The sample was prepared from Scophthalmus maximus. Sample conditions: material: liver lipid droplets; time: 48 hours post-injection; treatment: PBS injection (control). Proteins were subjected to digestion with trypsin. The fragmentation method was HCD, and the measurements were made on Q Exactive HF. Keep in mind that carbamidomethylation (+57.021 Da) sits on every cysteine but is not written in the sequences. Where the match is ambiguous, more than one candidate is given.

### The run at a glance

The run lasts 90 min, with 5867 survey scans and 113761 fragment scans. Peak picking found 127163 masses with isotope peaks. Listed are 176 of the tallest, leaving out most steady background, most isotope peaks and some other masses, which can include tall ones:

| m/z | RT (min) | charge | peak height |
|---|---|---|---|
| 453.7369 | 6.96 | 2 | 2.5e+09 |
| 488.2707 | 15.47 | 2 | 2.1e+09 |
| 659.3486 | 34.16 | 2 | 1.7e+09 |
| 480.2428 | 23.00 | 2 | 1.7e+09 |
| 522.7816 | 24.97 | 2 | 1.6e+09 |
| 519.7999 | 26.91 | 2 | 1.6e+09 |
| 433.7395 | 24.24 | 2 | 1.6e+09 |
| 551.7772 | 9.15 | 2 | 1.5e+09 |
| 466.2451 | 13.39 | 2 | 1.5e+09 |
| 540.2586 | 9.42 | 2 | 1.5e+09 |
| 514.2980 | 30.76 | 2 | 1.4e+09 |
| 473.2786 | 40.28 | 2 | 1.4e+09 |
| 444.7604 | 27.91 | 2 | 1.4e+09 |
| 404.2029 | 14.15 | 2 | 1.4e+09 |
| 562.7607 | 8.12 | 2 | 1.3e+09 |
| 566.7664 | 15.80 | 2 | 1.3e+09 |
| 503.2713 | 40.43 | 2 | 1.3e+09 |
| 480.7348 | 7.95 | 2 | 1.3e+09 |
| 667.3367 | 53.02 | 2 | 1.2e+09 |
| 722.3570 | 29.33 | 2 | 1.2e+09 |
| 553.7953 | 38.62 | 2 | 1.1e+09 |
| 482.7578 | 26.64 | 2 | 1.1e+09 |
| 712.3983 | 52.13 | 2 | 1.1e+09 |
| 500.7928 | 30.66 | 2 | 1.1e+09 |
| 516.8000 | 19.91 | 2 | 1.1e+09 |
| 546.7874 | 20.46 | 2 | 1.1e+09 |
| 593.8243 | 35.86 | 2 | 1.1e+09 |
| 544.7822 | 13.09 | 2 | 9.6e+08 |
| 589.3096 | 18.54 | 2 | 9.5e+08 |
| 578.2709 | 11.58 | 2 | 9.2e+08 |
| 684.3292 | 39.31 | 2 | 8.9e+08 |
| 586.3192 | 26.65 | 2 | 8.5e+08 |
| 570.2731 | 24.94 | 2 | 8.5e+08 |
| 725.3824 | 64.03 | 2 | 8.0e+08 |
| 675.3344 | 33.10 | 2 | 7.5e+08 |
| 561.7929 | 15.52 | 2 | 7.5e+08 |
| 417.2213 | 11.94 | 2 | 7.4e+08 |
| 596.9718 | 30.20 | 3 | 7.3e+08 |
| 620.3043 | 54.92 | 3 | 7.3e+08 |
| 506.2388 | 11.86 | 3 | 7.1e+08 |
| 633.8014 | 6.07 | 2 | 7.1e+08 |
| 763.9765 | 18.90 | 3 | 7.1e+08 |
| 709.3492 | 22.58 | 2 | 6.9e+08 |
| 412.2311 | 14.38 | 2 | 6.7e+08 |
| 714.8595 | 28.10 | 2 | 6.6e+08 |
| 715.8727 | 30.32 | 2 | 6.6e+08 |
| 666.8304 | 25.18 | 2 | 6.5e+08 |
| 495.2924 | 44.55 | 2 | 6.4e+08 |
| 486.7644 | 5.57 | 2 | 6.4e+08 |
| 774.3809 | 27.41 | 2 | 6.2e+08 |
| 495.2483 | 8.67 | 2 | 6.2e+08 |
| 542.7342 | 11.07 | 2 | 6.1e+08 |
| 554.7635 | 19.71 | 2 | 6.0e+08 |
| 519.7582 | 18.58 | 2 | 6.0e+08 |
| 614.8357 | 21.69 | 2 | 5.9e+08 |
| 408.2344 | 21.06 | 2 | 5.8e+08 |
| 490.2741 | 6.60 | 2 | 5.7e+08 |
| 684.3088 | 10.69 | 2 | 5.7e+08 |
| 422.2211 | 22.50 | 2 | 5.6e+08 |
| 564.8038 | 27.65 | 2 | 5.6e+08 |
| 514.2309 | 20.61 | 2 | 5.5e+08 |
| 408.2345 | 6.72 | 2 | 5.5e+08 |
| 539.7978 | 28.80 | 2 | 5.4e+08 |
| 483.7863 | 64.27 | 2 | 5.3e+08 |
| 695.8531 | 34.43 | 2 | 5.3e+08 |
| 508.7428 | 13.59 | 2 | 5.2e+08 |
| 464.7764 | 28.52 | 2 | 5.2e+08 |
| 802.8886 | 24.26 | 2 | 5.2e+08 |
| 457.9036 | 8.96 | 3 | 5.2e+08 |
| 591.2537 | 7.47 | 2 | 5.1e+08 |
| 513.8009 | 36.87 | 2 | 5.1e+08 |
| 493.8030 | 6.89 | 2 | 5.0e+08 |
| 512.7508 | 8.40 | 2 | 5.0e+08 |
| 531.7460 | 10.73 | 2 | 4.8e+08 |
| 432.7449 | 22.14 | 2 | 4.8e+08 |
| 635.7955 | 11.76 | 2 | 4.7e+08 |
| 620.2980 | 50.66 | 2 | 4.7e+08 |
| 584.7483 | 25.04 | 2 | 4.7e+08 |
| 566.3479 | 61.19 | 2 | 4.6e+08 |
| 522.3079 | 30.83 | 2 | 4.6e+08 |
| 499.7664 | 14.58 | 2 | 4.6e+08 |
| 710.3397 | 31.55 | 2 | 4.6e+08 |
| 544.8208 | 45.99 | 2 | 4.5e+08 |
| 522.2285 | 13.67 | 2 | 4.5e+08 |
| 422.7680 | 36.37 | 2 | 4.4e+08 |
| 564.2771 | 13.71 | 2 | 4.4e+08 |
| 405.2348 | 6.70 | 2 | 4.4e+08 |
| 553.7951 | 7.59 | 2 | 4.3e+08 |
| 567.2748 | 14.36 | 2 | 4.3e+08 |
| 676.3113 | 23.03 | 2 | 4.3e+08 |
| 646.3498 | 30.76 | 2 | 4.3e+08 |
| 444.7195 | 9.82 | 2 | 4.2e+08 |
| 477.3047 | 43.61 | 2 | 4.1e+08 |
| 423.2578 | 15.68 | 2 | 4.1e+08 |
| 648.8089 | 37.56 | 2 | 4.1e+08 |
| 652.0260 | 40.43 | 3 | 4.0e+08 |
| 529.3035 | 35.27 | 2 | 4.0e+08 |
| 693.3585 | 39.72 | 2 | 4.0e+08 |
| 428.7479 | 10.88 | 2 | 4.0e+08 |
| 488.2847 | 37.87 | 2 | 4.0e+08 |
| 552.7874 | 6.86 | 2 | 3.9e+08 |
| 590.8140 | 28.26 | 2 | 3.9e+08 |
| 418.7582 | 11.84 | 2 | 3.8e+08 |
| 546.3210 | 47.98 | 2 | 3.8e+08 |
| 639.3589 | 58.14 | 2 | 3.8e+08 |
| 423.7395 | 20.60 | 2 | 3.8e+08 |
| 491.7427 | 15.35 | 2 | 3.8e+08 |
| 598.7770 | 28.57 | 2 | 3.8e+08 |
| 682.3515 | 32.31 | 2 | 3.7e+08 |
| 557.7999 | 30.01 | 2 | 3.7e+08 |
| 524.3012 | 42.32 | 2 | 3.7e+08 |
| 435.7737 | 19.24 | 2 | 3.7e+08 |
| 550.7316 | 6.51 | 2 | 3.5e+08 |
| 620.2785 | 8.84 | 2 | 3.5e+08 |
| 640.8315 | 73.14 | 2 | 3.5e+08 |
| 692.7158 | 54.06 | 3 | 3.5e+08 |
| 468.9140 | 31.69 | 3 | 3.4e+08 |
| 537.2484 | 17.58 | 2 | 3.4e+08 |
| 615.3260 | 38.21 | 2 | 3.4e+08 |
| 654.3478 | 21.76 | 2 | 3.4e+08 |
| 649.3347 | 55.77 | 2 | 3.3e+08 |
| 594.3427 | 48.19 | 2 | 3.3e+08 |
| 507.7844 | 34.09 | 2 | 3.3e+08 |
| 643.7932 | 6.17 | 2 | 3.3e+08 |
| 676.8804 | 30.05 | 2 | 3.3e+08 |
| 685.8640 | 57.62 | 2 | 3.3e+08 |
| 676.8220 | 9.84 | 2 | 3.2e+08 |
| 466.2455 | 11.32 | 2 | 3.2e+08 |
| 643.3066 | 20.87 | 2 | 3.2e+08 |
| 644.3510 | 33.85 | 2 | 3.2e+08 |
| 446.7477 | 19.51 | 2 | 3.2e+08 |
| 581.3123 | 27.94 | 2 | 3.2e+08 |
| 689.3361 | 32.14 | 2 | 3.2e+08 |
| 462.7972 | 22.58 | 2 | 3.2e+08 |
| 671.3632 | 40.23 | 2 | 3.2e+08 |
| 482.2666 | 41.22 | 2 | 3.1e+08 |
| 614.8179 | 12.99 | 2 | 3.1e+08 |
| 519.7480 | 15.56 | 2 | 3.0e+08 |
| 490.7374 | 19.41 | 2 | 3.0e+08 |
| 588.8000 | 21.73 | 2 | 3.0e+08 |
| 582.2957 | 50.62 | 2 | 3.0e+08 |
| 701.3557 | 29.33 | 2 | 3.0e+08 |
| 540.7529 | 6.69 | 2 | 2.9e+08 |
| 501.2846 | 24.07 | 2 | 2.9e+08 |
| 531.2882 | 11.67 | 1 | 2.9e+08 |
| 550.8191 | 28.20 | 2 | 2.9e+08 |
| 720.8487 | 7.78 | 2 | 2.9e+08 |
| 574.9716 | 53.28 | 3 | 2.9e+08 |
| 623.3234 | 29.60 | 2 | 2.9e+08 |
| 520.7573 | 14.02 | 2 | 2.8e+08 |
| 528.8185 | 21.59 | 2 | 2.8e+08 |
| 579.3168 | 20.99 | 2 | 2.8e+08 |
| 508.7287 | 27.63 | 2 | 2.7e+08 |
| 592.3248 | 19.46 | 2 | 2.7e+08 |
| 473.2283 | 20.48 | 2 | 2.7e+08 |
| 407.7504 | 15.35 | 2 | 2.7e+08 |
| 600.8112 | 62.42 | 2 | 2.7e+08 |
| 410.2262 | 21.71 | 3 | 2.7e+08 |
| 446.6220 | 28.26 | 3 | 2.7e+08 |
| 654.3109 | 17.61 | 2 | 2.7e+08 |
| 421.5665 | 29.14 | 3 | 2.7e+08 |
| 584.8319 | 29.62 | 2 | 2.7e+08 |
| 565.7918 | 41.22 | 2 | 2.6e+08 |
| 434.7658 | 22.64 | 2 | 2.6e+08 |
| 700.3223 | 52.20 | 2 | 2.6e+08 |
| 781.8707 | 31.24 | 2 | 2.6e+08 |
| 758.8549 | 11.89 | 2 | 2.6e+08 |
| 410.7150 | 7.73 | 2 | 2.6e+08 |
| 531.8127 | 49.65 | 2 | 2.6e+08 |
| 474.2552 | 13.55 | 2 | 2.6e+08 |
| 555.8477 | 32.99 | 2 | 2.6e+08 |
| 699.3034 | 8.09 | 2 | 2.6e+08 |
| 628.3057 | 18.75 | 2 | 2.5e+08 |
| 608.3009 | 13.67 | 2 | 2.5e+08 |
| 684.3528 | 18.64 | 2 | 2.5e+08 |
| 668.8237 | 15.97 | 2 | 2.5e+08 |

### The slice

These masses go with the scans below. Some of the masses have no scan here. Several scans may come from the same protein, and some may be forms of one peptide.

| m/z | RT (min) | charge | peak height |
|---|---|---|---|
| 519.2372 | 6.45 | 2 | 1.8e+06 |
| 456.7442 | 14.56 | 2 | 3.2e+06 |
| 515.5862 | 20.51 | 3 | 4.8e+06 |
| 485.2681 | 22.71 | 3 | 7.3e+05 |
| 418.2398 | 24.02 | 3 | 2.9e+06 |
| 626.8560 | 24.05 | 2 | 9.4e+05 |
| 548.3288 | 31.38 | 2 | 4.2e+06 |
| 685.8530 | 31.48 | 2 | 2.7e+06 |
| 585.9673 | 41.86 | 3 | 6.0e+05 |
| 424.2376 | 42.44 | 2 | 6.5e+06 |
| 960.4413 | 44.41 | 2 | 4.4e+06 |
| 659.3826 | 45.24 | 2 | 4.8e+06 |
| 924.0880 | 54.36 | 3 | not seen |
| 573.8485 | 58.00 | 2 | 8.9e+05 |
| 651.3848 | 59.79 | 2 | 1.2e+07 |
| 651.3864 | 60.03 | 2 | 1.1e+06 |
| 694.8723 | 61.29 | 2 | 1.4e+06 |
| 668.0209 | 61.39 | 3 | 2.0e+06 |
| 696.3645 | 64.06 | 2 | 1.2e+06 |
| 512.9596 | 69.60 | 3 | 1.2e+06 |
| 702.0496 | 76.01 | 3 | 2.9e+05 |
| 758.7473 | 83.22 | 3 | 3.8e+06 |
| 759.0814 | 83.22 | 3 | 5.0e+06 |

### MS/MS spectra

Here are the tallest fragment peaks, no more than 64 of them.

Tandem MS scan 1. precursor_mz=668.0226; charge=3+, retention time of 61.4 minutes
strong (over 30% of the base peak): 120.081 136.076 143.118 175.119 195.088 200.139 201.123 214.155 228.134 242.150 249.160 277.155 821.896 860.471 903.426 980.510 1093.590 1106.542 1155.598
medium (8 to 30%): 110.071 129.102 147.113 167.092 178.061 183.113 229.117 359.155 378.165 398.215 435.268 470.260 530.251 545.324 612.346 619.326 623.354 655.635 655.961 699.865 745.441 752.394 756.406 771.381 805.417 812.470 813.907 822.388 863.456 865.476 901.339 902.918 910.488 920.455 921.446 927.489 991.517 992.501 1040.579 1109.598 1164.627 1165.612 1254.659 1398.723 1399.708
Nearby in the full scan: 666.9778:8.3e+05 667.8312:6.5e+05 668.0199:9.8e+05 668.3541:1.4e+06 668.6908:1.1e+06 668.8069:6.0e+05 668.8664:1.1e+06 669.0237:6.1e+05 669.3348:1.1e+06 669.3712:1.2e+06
Top hit: IYVDIGSVDLDSITINHK - 99%
From: Putative mucin-19-like (SMAX5B_005481, A0A2U9B2B5)
Peaks accounted for: 110.071: H immonium, 129.102: y1-H2O+, 136.076: Y immonium, 147.113: y1+, 249.160: a2+, 277.155: b2+, 359.155: internal GSVD, 378.165: internal YVD, 398.215: y3+, 612.346: y5+, 619.326: y11-NH3++, 699.865: y13++, 756.406: y14++, 812.470: y7+, 863.456: y16++, 927.489: y8+, 1040.579: y9+, 1155.598: y10+, 1254.659: y11+, 1398.723: y13+
Probable second peptide in the scan: NLDMDSIVAEVK/2 at m/z 667.34, with 228.134: b2+, 745.441: y7+, 860.471: y8+, 991.517: y9+, 1106.542: y10+

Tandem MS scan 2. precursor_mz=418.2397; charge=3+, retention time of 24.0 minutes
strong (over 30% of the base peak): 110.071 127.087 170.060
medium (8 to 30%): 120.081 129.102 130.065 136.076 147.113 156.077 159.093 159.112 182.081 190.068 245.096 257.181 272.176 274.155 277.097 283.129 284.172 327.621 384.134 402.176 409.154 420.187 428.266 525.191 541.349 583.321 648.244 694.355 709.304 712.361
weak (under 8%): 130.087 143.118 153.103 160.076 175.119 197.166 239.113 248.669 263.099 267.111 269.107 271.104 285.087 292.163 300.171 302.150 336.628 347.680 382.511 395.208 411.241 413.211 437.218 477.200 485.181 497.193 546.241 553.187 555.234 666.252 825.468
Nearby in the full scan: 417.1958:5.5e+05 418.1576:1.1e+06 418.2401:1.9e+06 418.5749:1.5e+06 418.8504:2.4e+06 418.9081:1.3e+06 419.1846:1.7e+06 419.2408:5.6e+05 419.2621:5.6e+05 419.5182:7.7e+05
Top hit: KLWIEGIEHK - 99%
From: Exocyst complex component Sec8 (EXOC4, A0A2U9B2H7)
Peaks accounted for: 110.071: H immonium, 129.102: y1-H2O+, 130.087: y1-NH3+, 147.113: y1+, 159.093: W immonium, 284.172: y2+, 292.163: y5++, 347.680: y6-H2O++, 395.208: y3-H2O+, 411.241: b3-NH3+, 413.211: y3+, 428.266: b3+, 541.349: b4+, 583.321: y5+, 694.355: y6-H2O+, 712.361: y6+

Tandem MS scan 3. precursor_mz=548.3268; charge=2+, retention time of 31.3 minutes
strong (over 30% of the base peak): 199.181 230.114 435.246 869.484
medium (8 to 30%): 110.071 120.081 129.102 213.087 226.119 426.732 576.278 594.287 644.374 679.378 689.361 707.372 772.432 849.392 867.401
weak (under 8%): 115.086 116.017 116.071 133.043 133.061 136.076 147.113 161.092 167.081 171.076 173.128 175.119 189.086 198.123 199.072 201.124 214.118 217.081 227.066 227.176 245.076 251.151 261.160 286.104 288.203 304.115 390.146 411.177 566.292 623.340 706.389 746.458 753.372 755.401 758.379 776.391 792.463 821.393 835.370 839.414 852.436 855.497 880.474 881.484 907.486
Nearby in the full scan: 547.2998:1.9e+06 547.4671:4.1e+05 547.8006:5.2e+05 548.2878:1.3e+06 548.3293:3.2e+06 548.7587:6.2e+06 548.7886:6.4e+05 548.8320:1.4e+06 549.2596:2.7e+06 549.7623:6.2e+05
Top hit: LIPQNEILR - 90%
From: Exocyst complex component Sec8 (EXOC4, A0A2U9B2H7)
Peaks accounted for: 175.119: y1+, 198.123: internal PQ-CO, 199.181: a2+, 226.119: internal PQ, 227.176: b2+, 288.203: y2+, 426.732: y7-NH3++, 435.246: y7++, 644.374: y5+, 755.401: y6-NH3+, 772.432: y6+, 869.484: y7+

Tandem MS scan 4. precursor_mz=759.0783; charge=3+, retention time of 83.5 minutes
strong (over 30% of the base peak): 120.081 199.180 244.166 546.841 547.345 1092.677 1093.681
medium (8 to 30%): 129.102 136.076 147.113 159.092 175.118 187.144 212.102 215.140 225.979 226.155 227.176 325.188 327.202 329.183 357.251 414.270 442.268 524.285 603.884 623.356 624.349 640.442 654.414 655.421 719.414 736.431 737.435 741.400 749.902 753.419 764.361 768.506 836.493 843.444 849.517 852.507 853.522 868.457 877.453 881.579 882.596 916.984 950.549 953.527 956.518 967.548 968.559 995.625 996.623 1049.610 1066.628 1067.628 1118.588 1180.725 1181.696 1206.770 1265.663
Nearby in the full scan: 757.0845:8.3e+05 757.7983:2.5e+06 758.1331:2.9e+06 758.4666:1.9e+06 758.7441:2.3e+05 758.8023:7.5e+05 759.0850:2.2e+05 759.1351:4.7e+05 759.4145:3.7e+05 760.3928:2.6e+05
Top hit: TLGGIPPPIYFGALIDQTCLK with an M+1 precursor - 90%
From: Putative mucin-19-like (SMAX5B_005481, A0A2U9B2B5)
Peaks accounted for: 120.081: F immonium, 129.102: y1-H2O+, 136.076: Y immonium, 147.113: y1+, 187.144: a2+, 215.140: b2+, 244.166: a3+, 325.188: internal GGIP, 329.183: b4+, 414.270: a5+, 442.268: b5+, 764.361: y6+, 868.457: y15++, 877.453: y7+, 916.984: y16++, 1118.588: y10+, 1265.663: y11+

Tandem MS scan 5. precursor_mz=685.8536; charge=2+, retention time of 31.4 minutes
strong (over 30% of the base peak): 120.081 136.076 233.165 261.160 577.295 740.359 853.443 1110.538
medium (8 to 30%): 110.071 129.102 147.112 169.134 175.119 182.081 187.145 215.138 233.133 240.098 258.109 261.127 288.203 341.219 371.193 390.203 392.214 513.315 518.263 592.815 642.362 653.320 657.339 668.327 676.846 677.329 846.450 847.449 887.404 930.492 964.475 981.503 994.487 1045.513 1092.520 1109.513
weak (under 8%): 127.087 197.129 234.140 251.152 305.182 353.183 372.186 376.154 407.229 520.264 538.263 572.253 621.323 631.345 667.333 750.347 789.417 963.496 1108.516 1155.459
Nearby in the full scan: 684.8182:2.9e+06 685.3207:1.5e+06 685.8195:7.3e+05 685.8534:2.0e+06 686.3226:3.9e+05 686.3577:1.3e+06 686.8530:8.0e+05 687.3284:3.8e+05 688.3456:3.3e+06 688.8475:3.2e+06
Top hit: FLEQIYGQSASK - 99%
From: Putative mucin-19-like (SMAX5B_005481, A0A2U9B2B5)
Peaks accounted for: 120.081: F immonium, 129.102: y1-H2O+, 136.076: Y immonium, 147.112: y1+, 233.165: a2+, 240.098: internal EQ-H2O, 258.109: internal EQ, 261.160: b2+, 305.182: y3+, 353.183: internal LEQ-H2O, 371.193: internal LEQ, 390.203: b3+, 392.214: y4+, 518.263: b4+, 577.295: y6+, 631.345: b5+, 676.846: precursor-H2O++, 740.359: y7+, 853.443: y8+, 963.496: y9-H2O+, 964.475: y9-NH3+, 981.503: y9+, 1110.538: y10+

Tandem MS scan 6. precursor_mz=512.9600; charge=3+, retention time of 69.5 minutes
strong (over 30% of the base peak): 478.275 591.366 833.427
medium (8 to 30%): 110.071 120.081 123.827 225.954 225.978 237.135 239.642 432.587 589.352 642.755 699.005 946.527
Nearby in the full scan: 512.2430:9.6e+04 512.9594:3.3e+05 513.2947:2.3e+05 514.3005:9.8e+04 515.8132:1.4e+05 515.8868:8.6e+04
Top hit: HVLQLLDEIESIK - 90%
From: Exocyst complex component Sec8 (EXOC4, A0A2U9B2H7)
Peaks accounted for: 110.071: H immonium, 237.135: b2+, 239.642: b4++, 478.275: b4+, 589.352: y5+, 591.366: b5+, 833.427: y7+, 946.527: y8+

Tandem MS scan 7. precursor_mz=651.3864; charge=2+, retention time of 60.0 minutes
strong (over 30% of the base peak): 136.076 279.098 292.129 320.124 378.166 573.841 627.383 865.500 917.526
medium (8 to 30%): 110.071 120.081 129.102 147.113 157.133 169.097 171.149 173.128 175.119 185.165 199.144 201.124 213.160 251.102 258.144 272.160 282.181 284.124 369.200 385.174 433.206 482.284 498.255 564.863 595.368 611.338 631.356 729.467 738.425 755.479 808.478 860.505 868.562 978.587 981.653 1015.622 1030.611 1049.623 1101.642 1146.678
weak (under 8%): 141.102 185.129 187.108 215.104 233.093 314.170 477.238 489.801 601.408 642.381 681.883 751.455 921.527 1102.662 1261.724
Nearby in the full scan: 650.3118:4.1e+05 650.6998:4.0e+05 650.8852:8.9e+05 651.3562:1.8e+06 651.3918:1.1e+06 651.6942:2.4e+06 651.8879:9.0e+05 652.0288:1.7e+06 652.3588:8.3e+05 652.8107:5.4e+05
Top hit: SLALGMQTLIVR - 99%
From: Putative mucin-19-like (SMAX5B_005481, A0A2U9B2B5)
Peaks accounted for: 173.128: a2+, 175.119: y1+, 201.124: b2+, 272.160: b3+, 601.408: y5+, 642.381: precursor-H2O++, 729.467: y6+, 860.505: y7+, 917.526: y8+, 1030.611: y9+, 1101.642: y10+
Probable second peptide in the scan: YDVVLTDPAIGGGVLLGHR/3 at m/z 651.36, with 279.098: b2+, 369.200: y3+, 378.166: b3+, 477.238: b4+, 482.284: y4+, 595.368: y5+, 751.455: y7+, 808.478: y8+, 865.500: y9+, 978.587: y10+, 1049.623: y11+, 1146.678: y12+

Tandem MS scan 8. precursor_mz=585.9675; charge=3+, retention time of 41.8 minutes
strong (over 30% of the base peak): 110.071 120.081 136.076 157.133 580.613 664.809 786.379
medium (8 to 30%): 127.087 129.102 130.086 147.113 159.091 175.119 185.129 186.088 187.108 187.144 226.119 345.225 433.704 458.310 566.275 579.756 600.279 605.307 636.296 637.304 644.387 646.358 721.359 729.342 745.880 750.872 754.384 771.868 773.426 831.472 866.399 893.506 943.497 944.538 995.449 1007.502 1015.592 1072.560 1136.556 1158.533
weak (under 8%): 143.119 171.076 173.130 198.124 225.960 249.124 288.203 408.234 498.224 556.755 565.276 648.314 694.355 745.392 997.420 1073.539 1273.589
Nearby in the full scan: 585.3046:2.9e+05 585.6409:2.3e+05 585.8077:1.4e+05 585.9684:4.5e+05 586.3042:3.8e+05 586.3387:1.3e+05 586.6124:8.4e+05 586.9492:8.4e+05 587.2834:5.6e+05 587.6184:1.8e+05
Top hit: ALANLHESM[Oxidation]EWLAVR - 99%
From: Exocyst complex component Sec8 (EXOC4, A0A2U9B2H7)
Peaks accounted for: 110.071: H immonium, 157.133: a2+, 159.091: W immonium, 175.119: y1+, 185.129: b2+, 345.225: y3+, 458.310: y4+, 556.755: b10++, 605.307: y10-CH4SO++, 637.304: y10++, 644.387: y5+, 750.872: y12++, 754.384: y13-CH4SO++, 773.426: y6+, 786.379: y13++, 943.497: y8-CH4SO+, 1007.502: y8+, 1136.556: y9+, 1273.589: y10+

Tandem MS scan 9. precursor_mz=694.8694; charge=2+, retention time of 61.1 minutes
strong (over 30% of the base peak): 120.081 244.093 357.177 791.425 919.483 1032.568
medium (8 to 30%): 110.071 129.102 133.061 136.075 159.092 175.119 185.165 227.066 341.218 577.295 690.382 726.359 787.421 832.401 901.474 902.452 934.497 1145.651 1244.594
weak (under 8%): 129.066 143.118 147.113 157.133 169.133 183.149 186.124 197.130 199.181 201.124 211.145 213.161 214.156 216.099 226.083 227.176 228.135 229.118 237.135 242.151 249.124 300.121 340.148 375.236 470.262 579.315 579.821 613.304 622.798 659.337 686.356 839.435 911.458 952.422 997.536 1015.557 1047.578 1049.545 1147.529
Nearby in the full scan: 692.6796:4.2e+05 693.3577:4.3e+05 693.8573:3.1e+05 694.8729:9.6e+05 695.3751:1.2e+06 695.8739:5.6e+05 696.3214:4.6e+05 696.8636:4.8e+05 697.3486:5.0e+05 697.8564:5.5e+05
Top hit: DQILQTLSDLSR - 90%
From: Exocyst complex component Sec8 (EXOC4, A0A2U9B2H7)
Peaks accounted for: 175.119: y1+, 199.181: internal IL-CO, 201.124: internal LS, 214.156: internal QI-CO, 216.099: a2+, 226.083: b2-H2O+, 227.066: b2-NH3+, 227.176: internal IL, 229.118: internal DL, 242.151: internal QI, 244.093: b2+, 340.148: b3-NH3+, 357.177: b3+, 375.236: y3+, 470.262: b4+, 577.295: y5+, 686.356: precursor-NH3++, 690.382: y6+, 791.425: y7+, 901.474: y8-H2O+, 902.452: y8-NH3+, 919.483: y8+, 1032.568: y9+, 1145.651: y10+

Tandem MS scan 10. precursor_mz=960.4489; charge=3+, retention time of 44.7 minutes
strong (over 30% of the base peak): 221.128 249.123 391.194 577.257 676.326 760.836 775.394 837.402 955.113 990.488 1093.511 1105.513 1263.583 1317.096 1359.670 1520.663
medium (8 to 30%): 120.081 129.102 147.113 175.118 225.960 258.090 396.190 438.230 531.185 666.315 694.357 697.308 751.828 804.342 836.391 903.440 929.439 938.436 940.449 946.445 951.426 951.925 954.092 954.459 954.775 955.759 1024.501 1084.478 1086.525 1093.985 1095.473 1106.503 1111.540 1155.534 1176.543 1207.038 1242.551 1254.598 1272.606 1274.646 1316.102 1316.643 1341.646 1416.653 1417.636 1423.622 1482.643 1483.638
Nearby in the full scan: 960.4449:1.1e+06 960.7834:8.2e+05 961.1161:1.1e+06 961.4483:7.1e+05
Top hit: TFFANLPHASSVSPCSADSQVVGESER - 99%
From: Exocyst complex component Sec8 (EXOC4, A0A2U9B2H7)
Peaks accounted for: 120.081: F immonium, 175.118: y1+, 221.128: a2+, 249.123: b2+, 258.090: internal PC, 391.194: y3+, 396.190: b3+, 531.185: internal PCSAD, 577.257: y5+, 676.326: y6+, 694.357: b6+, 751.828: y14-H2O++, 760.836: y14++, 775.394: y7+, 804.342: y15++, 903.440: y8+, 954.459: precursor-H2O+++, 954.775: precursor-NH3+++, 955.113: precursor-NH3+++ isotope, 990.488: y9+, 1084.478: y21-H2O++, 1086.525: b10+, 1093.511: y21++, 1093.985: b21-NH3++, 1105.513: y10+, 1176.543: y11+, 1207.038: y23++, 1242.551: y24++, 1263.583: y12+, 1316.102: y25++, 1341.646: b13-H2O+, 1359.670: b13+, 1423.622: y13+, 1520.663: y14+

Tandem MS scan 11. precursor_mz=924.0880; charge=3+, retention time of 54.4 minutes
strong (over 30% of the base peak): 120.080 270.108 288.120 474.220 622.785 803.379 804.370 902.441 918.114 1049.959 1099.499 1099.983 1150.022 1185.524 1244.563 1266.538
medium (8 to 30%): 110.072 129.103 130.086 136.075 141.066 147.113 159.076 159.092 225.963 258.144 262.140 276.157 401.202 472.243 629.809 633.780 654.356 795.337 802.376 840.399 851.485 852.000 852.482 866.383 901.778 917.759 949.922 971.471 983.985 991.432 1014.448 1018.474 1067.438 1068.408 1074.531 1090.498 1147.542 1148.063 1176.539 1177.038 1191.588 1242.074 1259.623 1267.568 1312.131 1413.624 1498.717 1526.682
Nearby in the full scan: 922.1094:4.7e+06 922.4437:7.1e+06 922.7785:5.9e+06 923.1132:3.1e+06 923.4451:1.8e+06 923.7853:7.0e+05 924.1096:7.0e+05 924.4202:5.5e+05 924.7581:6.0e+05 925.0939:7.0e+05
Top hit: GTELATVAEQEDFLPEENQELEEK and a sodium ion in place of a proton (+21.982 Da), position not fixed by the fragments - 90%
From: Putative mucin-19-like (SMAX5B_005481, A0A2U9B2B5)
Peaks accounted for: 120.080: F immonium, 129.103: y1-H2O+, 130.086: y1-NH3+, 141.066: b2-H2O+, 147.113: y1+, 159.076: b2+, 258.144: y2-H2O+, 270.108: b3-H2O+, 276.157: y2+, 288.120: b3+, 401.202: b4+, 472.243: b5+, 622.785: y10++, 654.356: b7-H2O+, 949.922: y15++, 1014.448: y16++, 1018.474: y8+, 1049.959: y17++, 1090.498: y18-H2O++, 1099.499: y18++, 1150.022: y19++, 1176.539: y20-H2O++, 1177.038: y20-NH3++, 1185.524: y20++, 1242.074: y21++, 1244.563: y10+, 1266.538: b12+, 1413.624: b13+, 1526.682: b14+

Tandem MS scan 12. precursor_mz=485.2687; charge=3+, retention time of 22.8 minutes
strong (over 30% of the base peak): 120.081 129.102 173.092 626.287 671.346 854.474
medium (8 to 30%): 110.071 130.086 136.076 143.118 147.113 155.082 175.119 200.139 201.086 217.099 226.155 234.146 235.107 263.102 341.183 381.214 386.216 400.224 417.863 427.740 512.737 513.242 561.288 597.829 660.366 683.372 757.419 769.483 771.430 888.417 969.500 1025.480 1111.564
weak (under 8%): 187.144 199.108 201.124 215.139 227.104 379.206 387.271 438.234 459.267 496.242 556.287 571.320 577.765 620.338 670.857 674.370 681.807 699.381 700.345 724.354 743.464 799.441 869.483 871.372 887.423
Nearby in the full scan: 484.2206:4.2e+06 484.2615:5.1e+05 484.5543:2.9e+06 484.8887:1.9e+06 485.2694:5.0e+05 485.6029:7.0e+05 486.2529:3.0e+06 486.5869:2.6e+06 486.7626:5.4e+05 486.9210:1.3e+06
Top hit: LTKPENPLDEAVK - 90%
From: Putative N-alpha-acetyltransferase 15 NatA auxiliary subunit (SMAX5B_015324, A0A2U9C7Y5)
Peaks accounted for: 129.102: y1-H2O+, 130.086: y1-NH3+, 147.113: y1+, 187.144: a2+, 215.139: b2+, 386.216: y7++, 556.287: y10++, 561.288: y5+, 620.338: y11++, 670.857: y12++, 674.370: y6+, 683.372: b6+, 771.430: y7+, 1111.564: y10+
Probable second peptide in the scan: FDPKDPPGSEVIR/3 at m/z 486.25, with 175.119: y1+, 263.102: b2+, 387.271: y3+, 660.366: y6+, 757.419: y7+, 854.474: y8+, 969.500: y9+

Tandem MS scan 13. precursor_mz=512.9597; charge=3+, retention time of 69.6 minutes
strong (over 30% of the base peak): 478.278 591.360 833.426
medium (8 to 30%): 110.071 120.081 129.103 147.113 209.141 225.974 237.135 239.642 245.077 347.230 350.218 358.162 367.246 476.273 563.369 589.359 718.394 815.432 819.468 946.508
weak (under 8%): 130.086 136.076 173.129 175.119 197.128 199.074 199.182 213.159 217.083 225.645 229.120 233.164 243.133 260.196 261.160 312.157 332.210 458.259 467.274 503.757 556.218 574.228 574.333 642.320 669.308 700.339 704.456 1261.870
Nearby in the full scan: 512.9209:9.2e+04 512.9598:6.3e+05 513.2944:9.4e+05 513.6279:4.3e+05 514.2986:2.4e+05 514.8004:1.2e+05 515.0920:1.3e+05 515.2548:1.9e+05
Same precursor as scan 6 and at about the same time. The peaks in common include scan 6's b2+, b4+, b4++, b5+, y5+, y7+ and y8+.
Top hit: HVLQLLDEIESIK - 99%
From: Exocyst complex component Sec8 (EXOC4, A0A2U9B2H7)
Peaks accounted for: 110.071: H immonium, 129.103: y1-H2O+, 130.086: y1-NH3+, 147.113: y1+, 199.074: internal ES-H2O, 209.141: a2+, 213.159: internal VL, 217.083: internal ES, 229.120: internal LD, 237.135: b2+, 239.642: b4++, 243.133: internal EI, 245.077: internal DE, 260.196: y2+, 332.210: b3-H2O+, 347.230: y3+, 350.218: b3+, 358.162: internal LDE, 458.259: y4-H2O+, 467.274: y12+++, 476.273: y4+, 478.278: b4+, 563.369: a5+, 574.333: b5-NH3+, 589.359: y5+, 591.360: b5+, 704.456: b6+, 718.394: y6+, 819.468: b7+, 833.426: y7+, 946.508: y8+

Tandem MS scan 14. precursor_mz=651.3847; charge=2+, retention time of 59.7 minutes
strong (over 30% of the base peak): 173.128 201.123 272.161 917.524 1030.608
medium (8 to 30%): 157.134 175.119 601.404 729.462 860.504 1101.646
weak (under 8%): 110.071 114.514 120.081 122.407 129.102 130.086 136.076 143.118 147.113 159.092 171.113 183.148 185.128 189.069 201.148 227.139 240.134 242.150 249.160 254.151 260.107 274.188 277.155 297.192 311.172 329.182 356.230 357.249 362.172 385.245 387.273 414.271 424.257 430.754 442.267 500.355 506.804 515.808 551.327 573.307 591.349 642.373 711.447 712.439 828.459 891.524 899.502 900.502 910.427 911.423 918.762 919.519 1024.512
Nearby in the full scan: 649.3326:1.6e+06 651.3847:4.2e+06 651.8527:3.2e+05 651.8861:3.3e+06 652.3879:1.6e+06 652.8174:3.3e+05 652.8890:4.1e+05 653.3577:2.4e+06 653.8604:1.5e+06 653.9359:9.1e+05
The same precursor as scan 7 and at about the same time. The peaks in common include that scan's b3+, y1+, y5+, y6+, y7+, y8+, y9+ and y10+.
Top hit: SLALGMQTLIVR - 99%
From: Putative mucin-19-like (SMAX5B_005481, A0A2U9B2B5)
Peaks accounted for: 143.118: internal LG-CO, 157.134: internal LA-CO, 171.113: internal LG, 173.128: a2+, 175.119: y1+, 185.128: internal LA, 189.069: internal GM, 201.123: b2+, 242.150: internal ALG, 254.151: b3-H2O+, 260.107: internal MQ, 272.161: b3+, 274.188: y2+, 356.230: y6-H2O++, 357.249: a4+, 385.245: b4+, 387.273: y3+, 414.271: a5+, 424.257: b5-H2O+, 430.754: y7++, 442.267: b5+, 500.355: y4+, 506.804: y9-H2O++, 515.808: y9++, 551.327: y10++, 573.307: b6+, 601.404: y5+, 642.373: precursor-H2O++, 711.447: y6-H2O+, 712.439: y6-NH3+, 729.462: y6+, 860.504: y7+, 900.502: y8-NH3+, 917.524: y8+, 1030.608: y9+, 1101.646: y10+

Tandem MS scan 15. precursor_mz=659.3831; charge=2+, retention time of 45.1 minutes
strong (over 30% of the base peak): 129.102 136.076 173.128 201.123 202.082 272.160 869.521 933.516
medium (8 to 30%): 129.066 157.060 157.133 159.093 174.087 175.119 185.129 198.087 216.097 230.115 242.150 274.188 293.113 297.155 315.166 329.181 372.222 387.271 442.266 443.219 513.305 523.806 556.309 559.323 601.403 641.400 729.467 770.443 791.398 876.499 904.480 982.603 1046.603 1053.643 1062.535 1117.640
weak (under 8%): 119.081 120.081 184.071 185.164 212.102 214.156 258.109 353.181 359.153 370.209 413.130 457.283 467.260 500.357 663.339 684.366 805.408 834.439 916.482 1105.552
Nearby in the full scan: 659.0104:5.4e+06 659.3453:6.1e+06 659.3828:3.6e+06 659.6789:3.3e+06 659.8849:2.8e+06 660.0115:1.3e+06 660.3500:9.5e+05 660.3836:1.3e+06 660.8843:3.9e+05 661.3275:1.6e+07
Against scan 7, this peptide measures about 15.99 Da heavier. The peaks in common include scan 7's b2+, b3+, y1+, y5+ and y6+. Moved by the same mass: that scan's y7+ to 876.499, y8+ to 933.516, y9+ to 1046.603, y10+ to 1117.640.
Top hit: SLALGM[Oxidation]QTLIVR - 99%
From: Putative mucin-19-like (SMAX5B_005481, A0A2U9B2B5)
Peaks accounted for: 157.133: internal LA-CO, 173.128: a2+, 175.119: y1+, 185.129: internal LA, 201.123: b2+, 212.102: internal QT-H2O, 230.115: internal QT, 242.150: internal ALG, 272.160: b3+, 274.188: y2+, 387.271: y3+, 442.266: b5+, 467.260: y8++, 500.357: y4+, 523.806: y9++, 559.323: y10++, 601.403: y5+, 729.467: y6+, 869.521: y8-CH4SO+, 876.499: y7+, 933.516: y8+, 982.603: y9-CH4SO+, 1046.603: y9+, 1053.643: y10-CH4SO+, 1117.640: y10+

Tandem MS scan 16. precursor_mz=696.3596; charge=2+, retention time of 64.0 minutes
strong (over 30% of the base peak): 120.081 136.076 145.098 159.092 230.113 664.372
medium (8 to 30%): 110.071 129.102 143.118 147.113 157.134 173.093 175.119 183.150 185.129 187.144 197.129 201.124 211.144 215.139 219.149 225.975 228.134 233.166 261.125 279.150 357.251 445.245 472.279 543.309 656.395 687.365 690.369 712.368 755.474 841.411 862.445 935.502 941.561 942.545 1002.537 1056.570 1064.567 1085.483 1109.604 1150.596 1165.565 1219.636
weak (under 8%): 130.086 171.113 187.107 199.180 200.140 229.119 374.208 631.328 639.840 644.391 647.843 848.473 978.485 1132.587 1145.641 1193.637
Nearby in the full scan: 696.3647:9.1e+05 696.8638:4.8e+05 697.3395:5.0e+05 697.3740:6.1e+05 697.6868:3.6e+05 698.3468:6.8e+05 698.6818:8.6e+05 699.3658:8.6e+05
Top hit: TAYDWVLADPLK - 90%
From: Putative mucin-19-like (SMAX5B_005481, A0A2U9B2B5)
Peaks accounted for: 129.102: y1-H2O+, 130.086: y1-NH3+, 136.076: Y immonium, 145.098: a2+, 147.113: y1+, 159.092: W immonium, 173.093: b2+, 357.251: y3+, 472.279: y4+, 543.309: y5+, 656.395: y6+, 687.365: precursor-H2O++, 755.474: y7+, 941.561: y8+, 1056.570: y9+, 1219.636: y10+

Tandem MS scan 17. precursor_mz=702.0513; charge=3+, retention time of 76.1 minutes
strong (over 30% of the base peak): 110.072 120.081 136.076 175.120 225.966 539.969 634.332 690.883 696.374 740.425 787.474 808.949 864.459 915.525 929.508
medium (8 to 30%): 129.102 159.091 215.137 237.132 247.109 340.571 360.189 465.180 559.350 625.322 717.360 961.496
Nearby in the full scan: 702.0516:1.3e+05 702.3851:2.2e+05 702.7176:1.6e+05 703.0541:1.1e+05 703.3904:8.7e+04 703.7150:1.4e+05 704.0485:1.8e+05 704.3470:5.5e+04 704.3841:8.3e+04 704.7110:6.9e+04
Top hit: none found

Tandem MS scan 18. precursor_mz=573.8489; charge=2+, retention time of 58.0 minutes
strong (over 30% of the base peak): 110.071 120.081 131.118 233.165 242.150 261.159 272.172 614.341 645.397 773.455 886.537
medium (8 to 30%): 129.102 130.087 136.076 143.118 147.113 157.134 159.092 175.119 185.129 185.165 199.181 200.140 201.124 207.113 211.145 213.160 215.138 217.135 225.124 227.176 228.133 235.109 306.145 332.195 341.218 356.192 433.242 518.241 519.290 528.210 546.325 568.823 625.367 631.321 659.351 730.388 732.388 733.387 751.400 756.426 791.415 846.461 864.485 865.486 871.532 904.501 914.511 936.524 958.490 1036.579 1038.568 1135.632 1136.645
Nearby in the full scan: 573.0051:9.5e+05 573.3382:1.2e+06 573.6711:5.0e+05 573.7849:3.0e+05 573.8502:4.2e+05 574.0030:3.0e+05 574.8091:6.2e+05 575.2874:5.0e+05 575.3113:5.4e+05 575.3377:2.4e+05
Top hit: FLLQVLTANK - 99%
From: Putative potassium channel subfamily K member 6-like (F2P81_016934, A0A2U9B4C2)
Peaks accounted for: 120.081: F immonium, 129.102: y1-H2O+, 130.087: y1-NH3+, 147.113: y1+, 233.165: a2+, 261.159: b2+, 332.195: y3+, 341.218: internal LQV, 433.242: y4+, 546.325: y5+, 645.397: y6+, 756.426: y7-NH3+, 773.455: y7+, 886.537: b8+
Probable second peptide in the scan: IQNILVTAIHPGWVR/3 at m/z 573.00, with 175.119: y1+, 242.150: b2+, 356.192: b3+, 614.341: y5+, 751.400: y6+, 864.485: y7+, 1135.632: y10+

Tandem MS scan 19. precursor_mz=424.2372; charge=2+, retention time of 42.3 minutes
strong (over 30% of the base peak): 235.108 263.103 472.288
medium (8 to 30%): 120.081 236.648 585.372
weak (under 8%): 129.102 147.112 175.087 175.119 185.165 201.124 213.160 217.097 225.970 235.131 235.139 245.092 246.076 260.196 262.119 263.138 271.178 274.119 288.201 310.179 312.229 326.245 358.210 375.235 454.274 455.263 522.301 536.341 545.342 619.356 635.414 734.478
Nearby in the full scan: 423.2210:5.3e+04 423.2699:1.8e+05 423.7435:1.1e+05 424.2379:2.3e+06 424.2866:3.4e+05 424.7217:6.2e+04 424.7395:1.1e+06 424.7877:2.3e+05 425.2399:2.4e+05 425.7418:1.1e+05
Top hit: DFIPSLR - 98%
From: Putative mucin-19-like (SMAX5B_005481, A0A2U9B2B5)
Peaks accounted for: 120.081: F immonium, 175.119: y1+, 201.124: internal SL, 235.108: a2+, 236.648: y4++, 245.092: b2-H2O+, 263.103: b2+, 271.178: y2-NH3+, 288.201: y2+, 358.210: y3-NH3+, 375.235: y3+, 454.274: y4-H2O+, 455.263: y4-NH3+, 472.288: y4+, 585.372: y5+

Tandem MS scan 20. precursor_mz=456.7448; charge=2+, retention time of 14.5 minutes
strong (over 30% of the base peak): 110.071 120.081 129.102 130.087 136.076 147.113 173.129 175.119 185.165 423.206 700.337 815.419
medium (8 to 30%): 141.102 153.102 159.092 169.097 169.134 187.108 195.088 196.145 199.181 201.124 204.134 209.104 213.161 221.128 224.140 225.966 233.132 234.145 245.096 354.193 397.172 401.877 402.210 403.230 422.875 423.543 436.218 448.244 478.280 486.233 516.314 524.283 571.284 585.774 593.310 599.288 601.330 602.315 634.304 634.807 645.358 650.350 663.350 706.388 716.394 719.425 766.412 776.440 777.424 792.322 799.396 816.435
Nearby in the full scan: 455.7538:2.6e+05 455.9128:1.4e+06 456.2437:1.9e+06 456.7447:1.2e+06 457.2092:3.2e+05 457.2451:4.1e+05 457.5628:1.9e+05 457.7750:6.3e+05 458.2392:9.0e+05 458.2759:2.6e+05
Top hit: LVTYMASK - 95%
From: Exocyst complex component Sec8 (EXOC4, A0A2U9B2H7)
Peaks accounted for: 129.102: y1-H2O+, 130.087: y1-NH3+, 136.076: Y immonium, 147.113: y1+, 185.165: a2+, 213.161: b2+, 234.145: y2+, 436.218: y4+, 599.288: y5+, 700.337: y6+, 799.396: y7+

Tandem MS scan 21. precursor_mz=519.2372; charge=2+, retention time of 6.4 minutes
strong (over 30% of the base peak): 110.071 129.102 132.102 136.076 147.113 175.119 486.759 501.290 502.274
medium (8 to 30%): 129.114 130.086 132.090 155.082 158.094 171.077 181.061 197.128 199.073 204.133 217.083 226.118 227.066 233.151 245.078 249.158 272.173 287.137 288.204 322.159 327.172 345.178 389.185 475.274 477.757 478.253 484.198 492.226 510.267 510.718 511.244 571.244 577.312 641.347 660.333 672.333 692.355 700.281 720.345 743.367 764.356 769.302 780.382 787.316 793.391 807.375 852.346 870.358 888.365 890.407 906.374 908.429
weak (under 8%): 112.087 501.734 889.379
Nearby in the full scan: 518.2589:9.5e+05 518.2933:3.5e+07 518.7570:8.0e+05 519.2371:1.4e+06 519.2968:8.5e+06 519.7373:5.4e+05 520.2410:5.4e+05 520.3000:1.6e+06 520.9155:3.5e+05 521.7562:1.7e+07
Top hit: EDTDKESTI - 99%
From: Putative mucin-19-like (SMAX5B_005481, A0A2U9B2B5)
Peaks accounted for: 132.102: y1+, 217.083: a2+, 227.066: b2-H2O+, 233.151: y2+, 245.078: b2+, 345.178: internal TDK, 510.718: precursor-NH3++, 571.244: b5-H2O+, 577.312: y5+, 692.355: y6+, 700.281: b6-H2O+, 787.316: b7-H2O+, 793.391: y7+, 888.365: b8-H2O+, 890.407: y8-H2O+, 906.374: b8+, 908.429: y8+

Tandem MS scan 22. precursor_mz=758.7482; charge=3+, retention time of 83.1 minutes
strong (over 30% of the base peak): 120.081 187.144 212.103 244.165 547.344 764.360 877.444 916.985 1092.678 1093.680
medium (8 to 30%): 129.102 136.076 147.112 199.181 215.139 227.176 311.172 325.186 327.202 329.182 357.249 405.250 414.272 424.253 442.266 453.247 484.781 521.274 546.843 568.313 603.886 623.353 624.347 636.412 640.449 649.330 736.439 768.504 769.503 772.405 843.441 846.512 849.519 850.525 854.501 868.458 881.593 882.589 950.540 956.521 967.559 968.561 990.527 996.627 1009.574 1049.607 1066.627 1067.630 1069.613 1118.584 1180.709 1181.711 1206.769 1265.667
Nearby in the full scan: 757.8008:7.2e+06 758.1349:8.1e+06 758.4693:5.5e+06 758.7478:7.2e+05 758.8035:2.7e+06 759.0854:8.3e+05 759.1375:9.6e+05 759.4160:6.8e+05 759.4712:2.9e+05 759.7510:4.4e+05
Top hit: TLGGIPPPIYFGALIDQTCLK - 99%
From: Putative mucin-19-like (SMAX5B_005481, A0A2U9B2B5)
Peaks accounted for: 120.081: F immonium, 129.102: y1-H2O+, 136.076: Y immonium, 147.112: y1+, 187.144: a2+, 215.139: b2+, 244.165: a3+, 311.172: b4-H2O+, 325.186: internal GGIP, 329.182: b4+, 405.250: internal IPPP, 414.272: a5+, 424.253: b5-H2O+, 442.266: b5+, 521.274: y4+, 568.313: internal PPPIY, 649.330: y5+, 764.360: y6+, 846.512: b9+, 868.458: y15++, 877.444: y7+, 916.985: y16++, 990.527: y8+, 1009.574: b10+, 1118.584: y10+, 1265.667: y11+
Probable second peptide in the scan: LLGGVTIAQGGVLPNIQAVLLPK/3 at m/z 757.80, with 227.176: b2+, 357.249: y3+, 967.559: b11+, 1066.627: b12+, 1092.678: y10+

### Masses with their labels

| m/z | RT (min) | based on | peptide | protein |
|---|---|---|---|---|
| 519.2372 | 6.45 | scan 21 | EDTDKESTI | Putative mucin-19-like (A0A2U9B2B5) |
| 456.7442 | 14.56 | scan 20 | LVTYMASK | EXOC4 |
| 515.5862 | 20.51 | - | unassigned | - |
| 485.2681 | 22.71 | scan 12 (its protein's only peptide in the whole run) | LTKPENPLDEAVK | Putative N-alpha-acetyltransferase 15 NatA auxiliary subunit (A0A2U9C7Y5) (rests on one peptide) |
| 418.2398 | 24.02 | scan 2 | KLWIEGIEHK | EXOC4 |
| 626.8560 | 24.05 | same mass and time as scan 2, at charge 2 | KLWIEGIEHK | EXOC4 |
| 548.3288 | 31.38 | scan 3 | LIPQNEILR | EXOC4 |
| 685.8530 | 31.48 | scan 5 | FLEQIYGQSASK | Putative mucin-19-like (A0A2U9B2B5) |
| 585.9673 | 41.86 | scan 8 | ALANLHESM[Oxidation]EWLAVR | EXOC4 |
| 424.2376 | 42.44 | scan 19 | DFIPSLR | Putative mucin-19-like (A0A2U9B2B5) |
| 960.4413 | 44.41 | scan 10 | TFFANLPHASSVSPCSADSQVVGESER | EXOC4 |
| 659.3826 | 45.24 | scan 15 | SLALGM[Oxidation]QTLIVR | Putative mucin-19-like (A0A2U9B2B5) |
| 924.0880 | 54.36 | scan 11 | GTELATVAEQEDFLPEENQELEEK with a sodium ion in place of a proton (+21.982 Da); the site is not settled | Putative mucin-19-like (A0A2U9B2B5) |
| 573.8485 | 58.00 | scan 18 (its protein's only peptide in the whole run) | FLLQVLTANK | Putative potassium channel subfamily K member 6-like (A0A2U9B4C2) (rests on one peptide) |
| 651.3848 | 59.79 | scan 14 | SLALGMQTLIVR | Putative mucin-19-like (A0A2U9B2B5) |
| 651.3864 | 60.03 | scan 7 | SLALGMQTLIVR | Putative mucin-19-like (A0A2U9B2B5) |
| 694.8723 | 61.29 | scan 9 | DQILQTLSDLSR | EXOC4 |
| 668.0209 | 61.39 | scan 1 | IYVDIGSVDLDSITINHK | Putative mucin-19-like (A0A2U9B2B5) |
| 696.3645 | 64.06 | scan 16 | TAYDWVLADPLK | Putative mucin-19-like (A0A2U9B2B5) |
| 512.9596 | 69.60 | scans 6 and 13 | HVLQLLDEIESIK | EXOC4 |
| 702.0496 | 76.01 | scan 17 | unassigned | - |
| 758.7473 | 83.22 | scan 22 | TLGGIPPPIYFGALIDQTCLK | Putative mucin-19-like (A0A2U9B2B5) |
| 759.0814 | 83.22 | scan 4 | TLGGIPPPIYFGALIDQTCLK with an M+1 precursor | Putative mucin-19-like (A0A2U9B2B5) |

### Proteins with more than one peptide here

- Scans 1, 4, 5, 7, 11, 14, 15, 16, 19, 21 and 22: 8 peptides of Putative mucin-19-like (SMAX5B_005481, A0A2U9B2B5). These scans cover residues 1518-1529, 2166-2183, 2228-2251, 2263-2269, 2301-2312, 2508-2540 and 2623-2631 of its 2631 residues.
- Scans 2, 3, 6, 8, 9, 10, 13 and 20: 7 peptides of Exocyst complex component Sec8 (EXOC4, A0A2U9B2H7). These scans cover residues 111-133, 139-146, 699-707, 714-728, 731-757 and 760-771 of its 980 residues.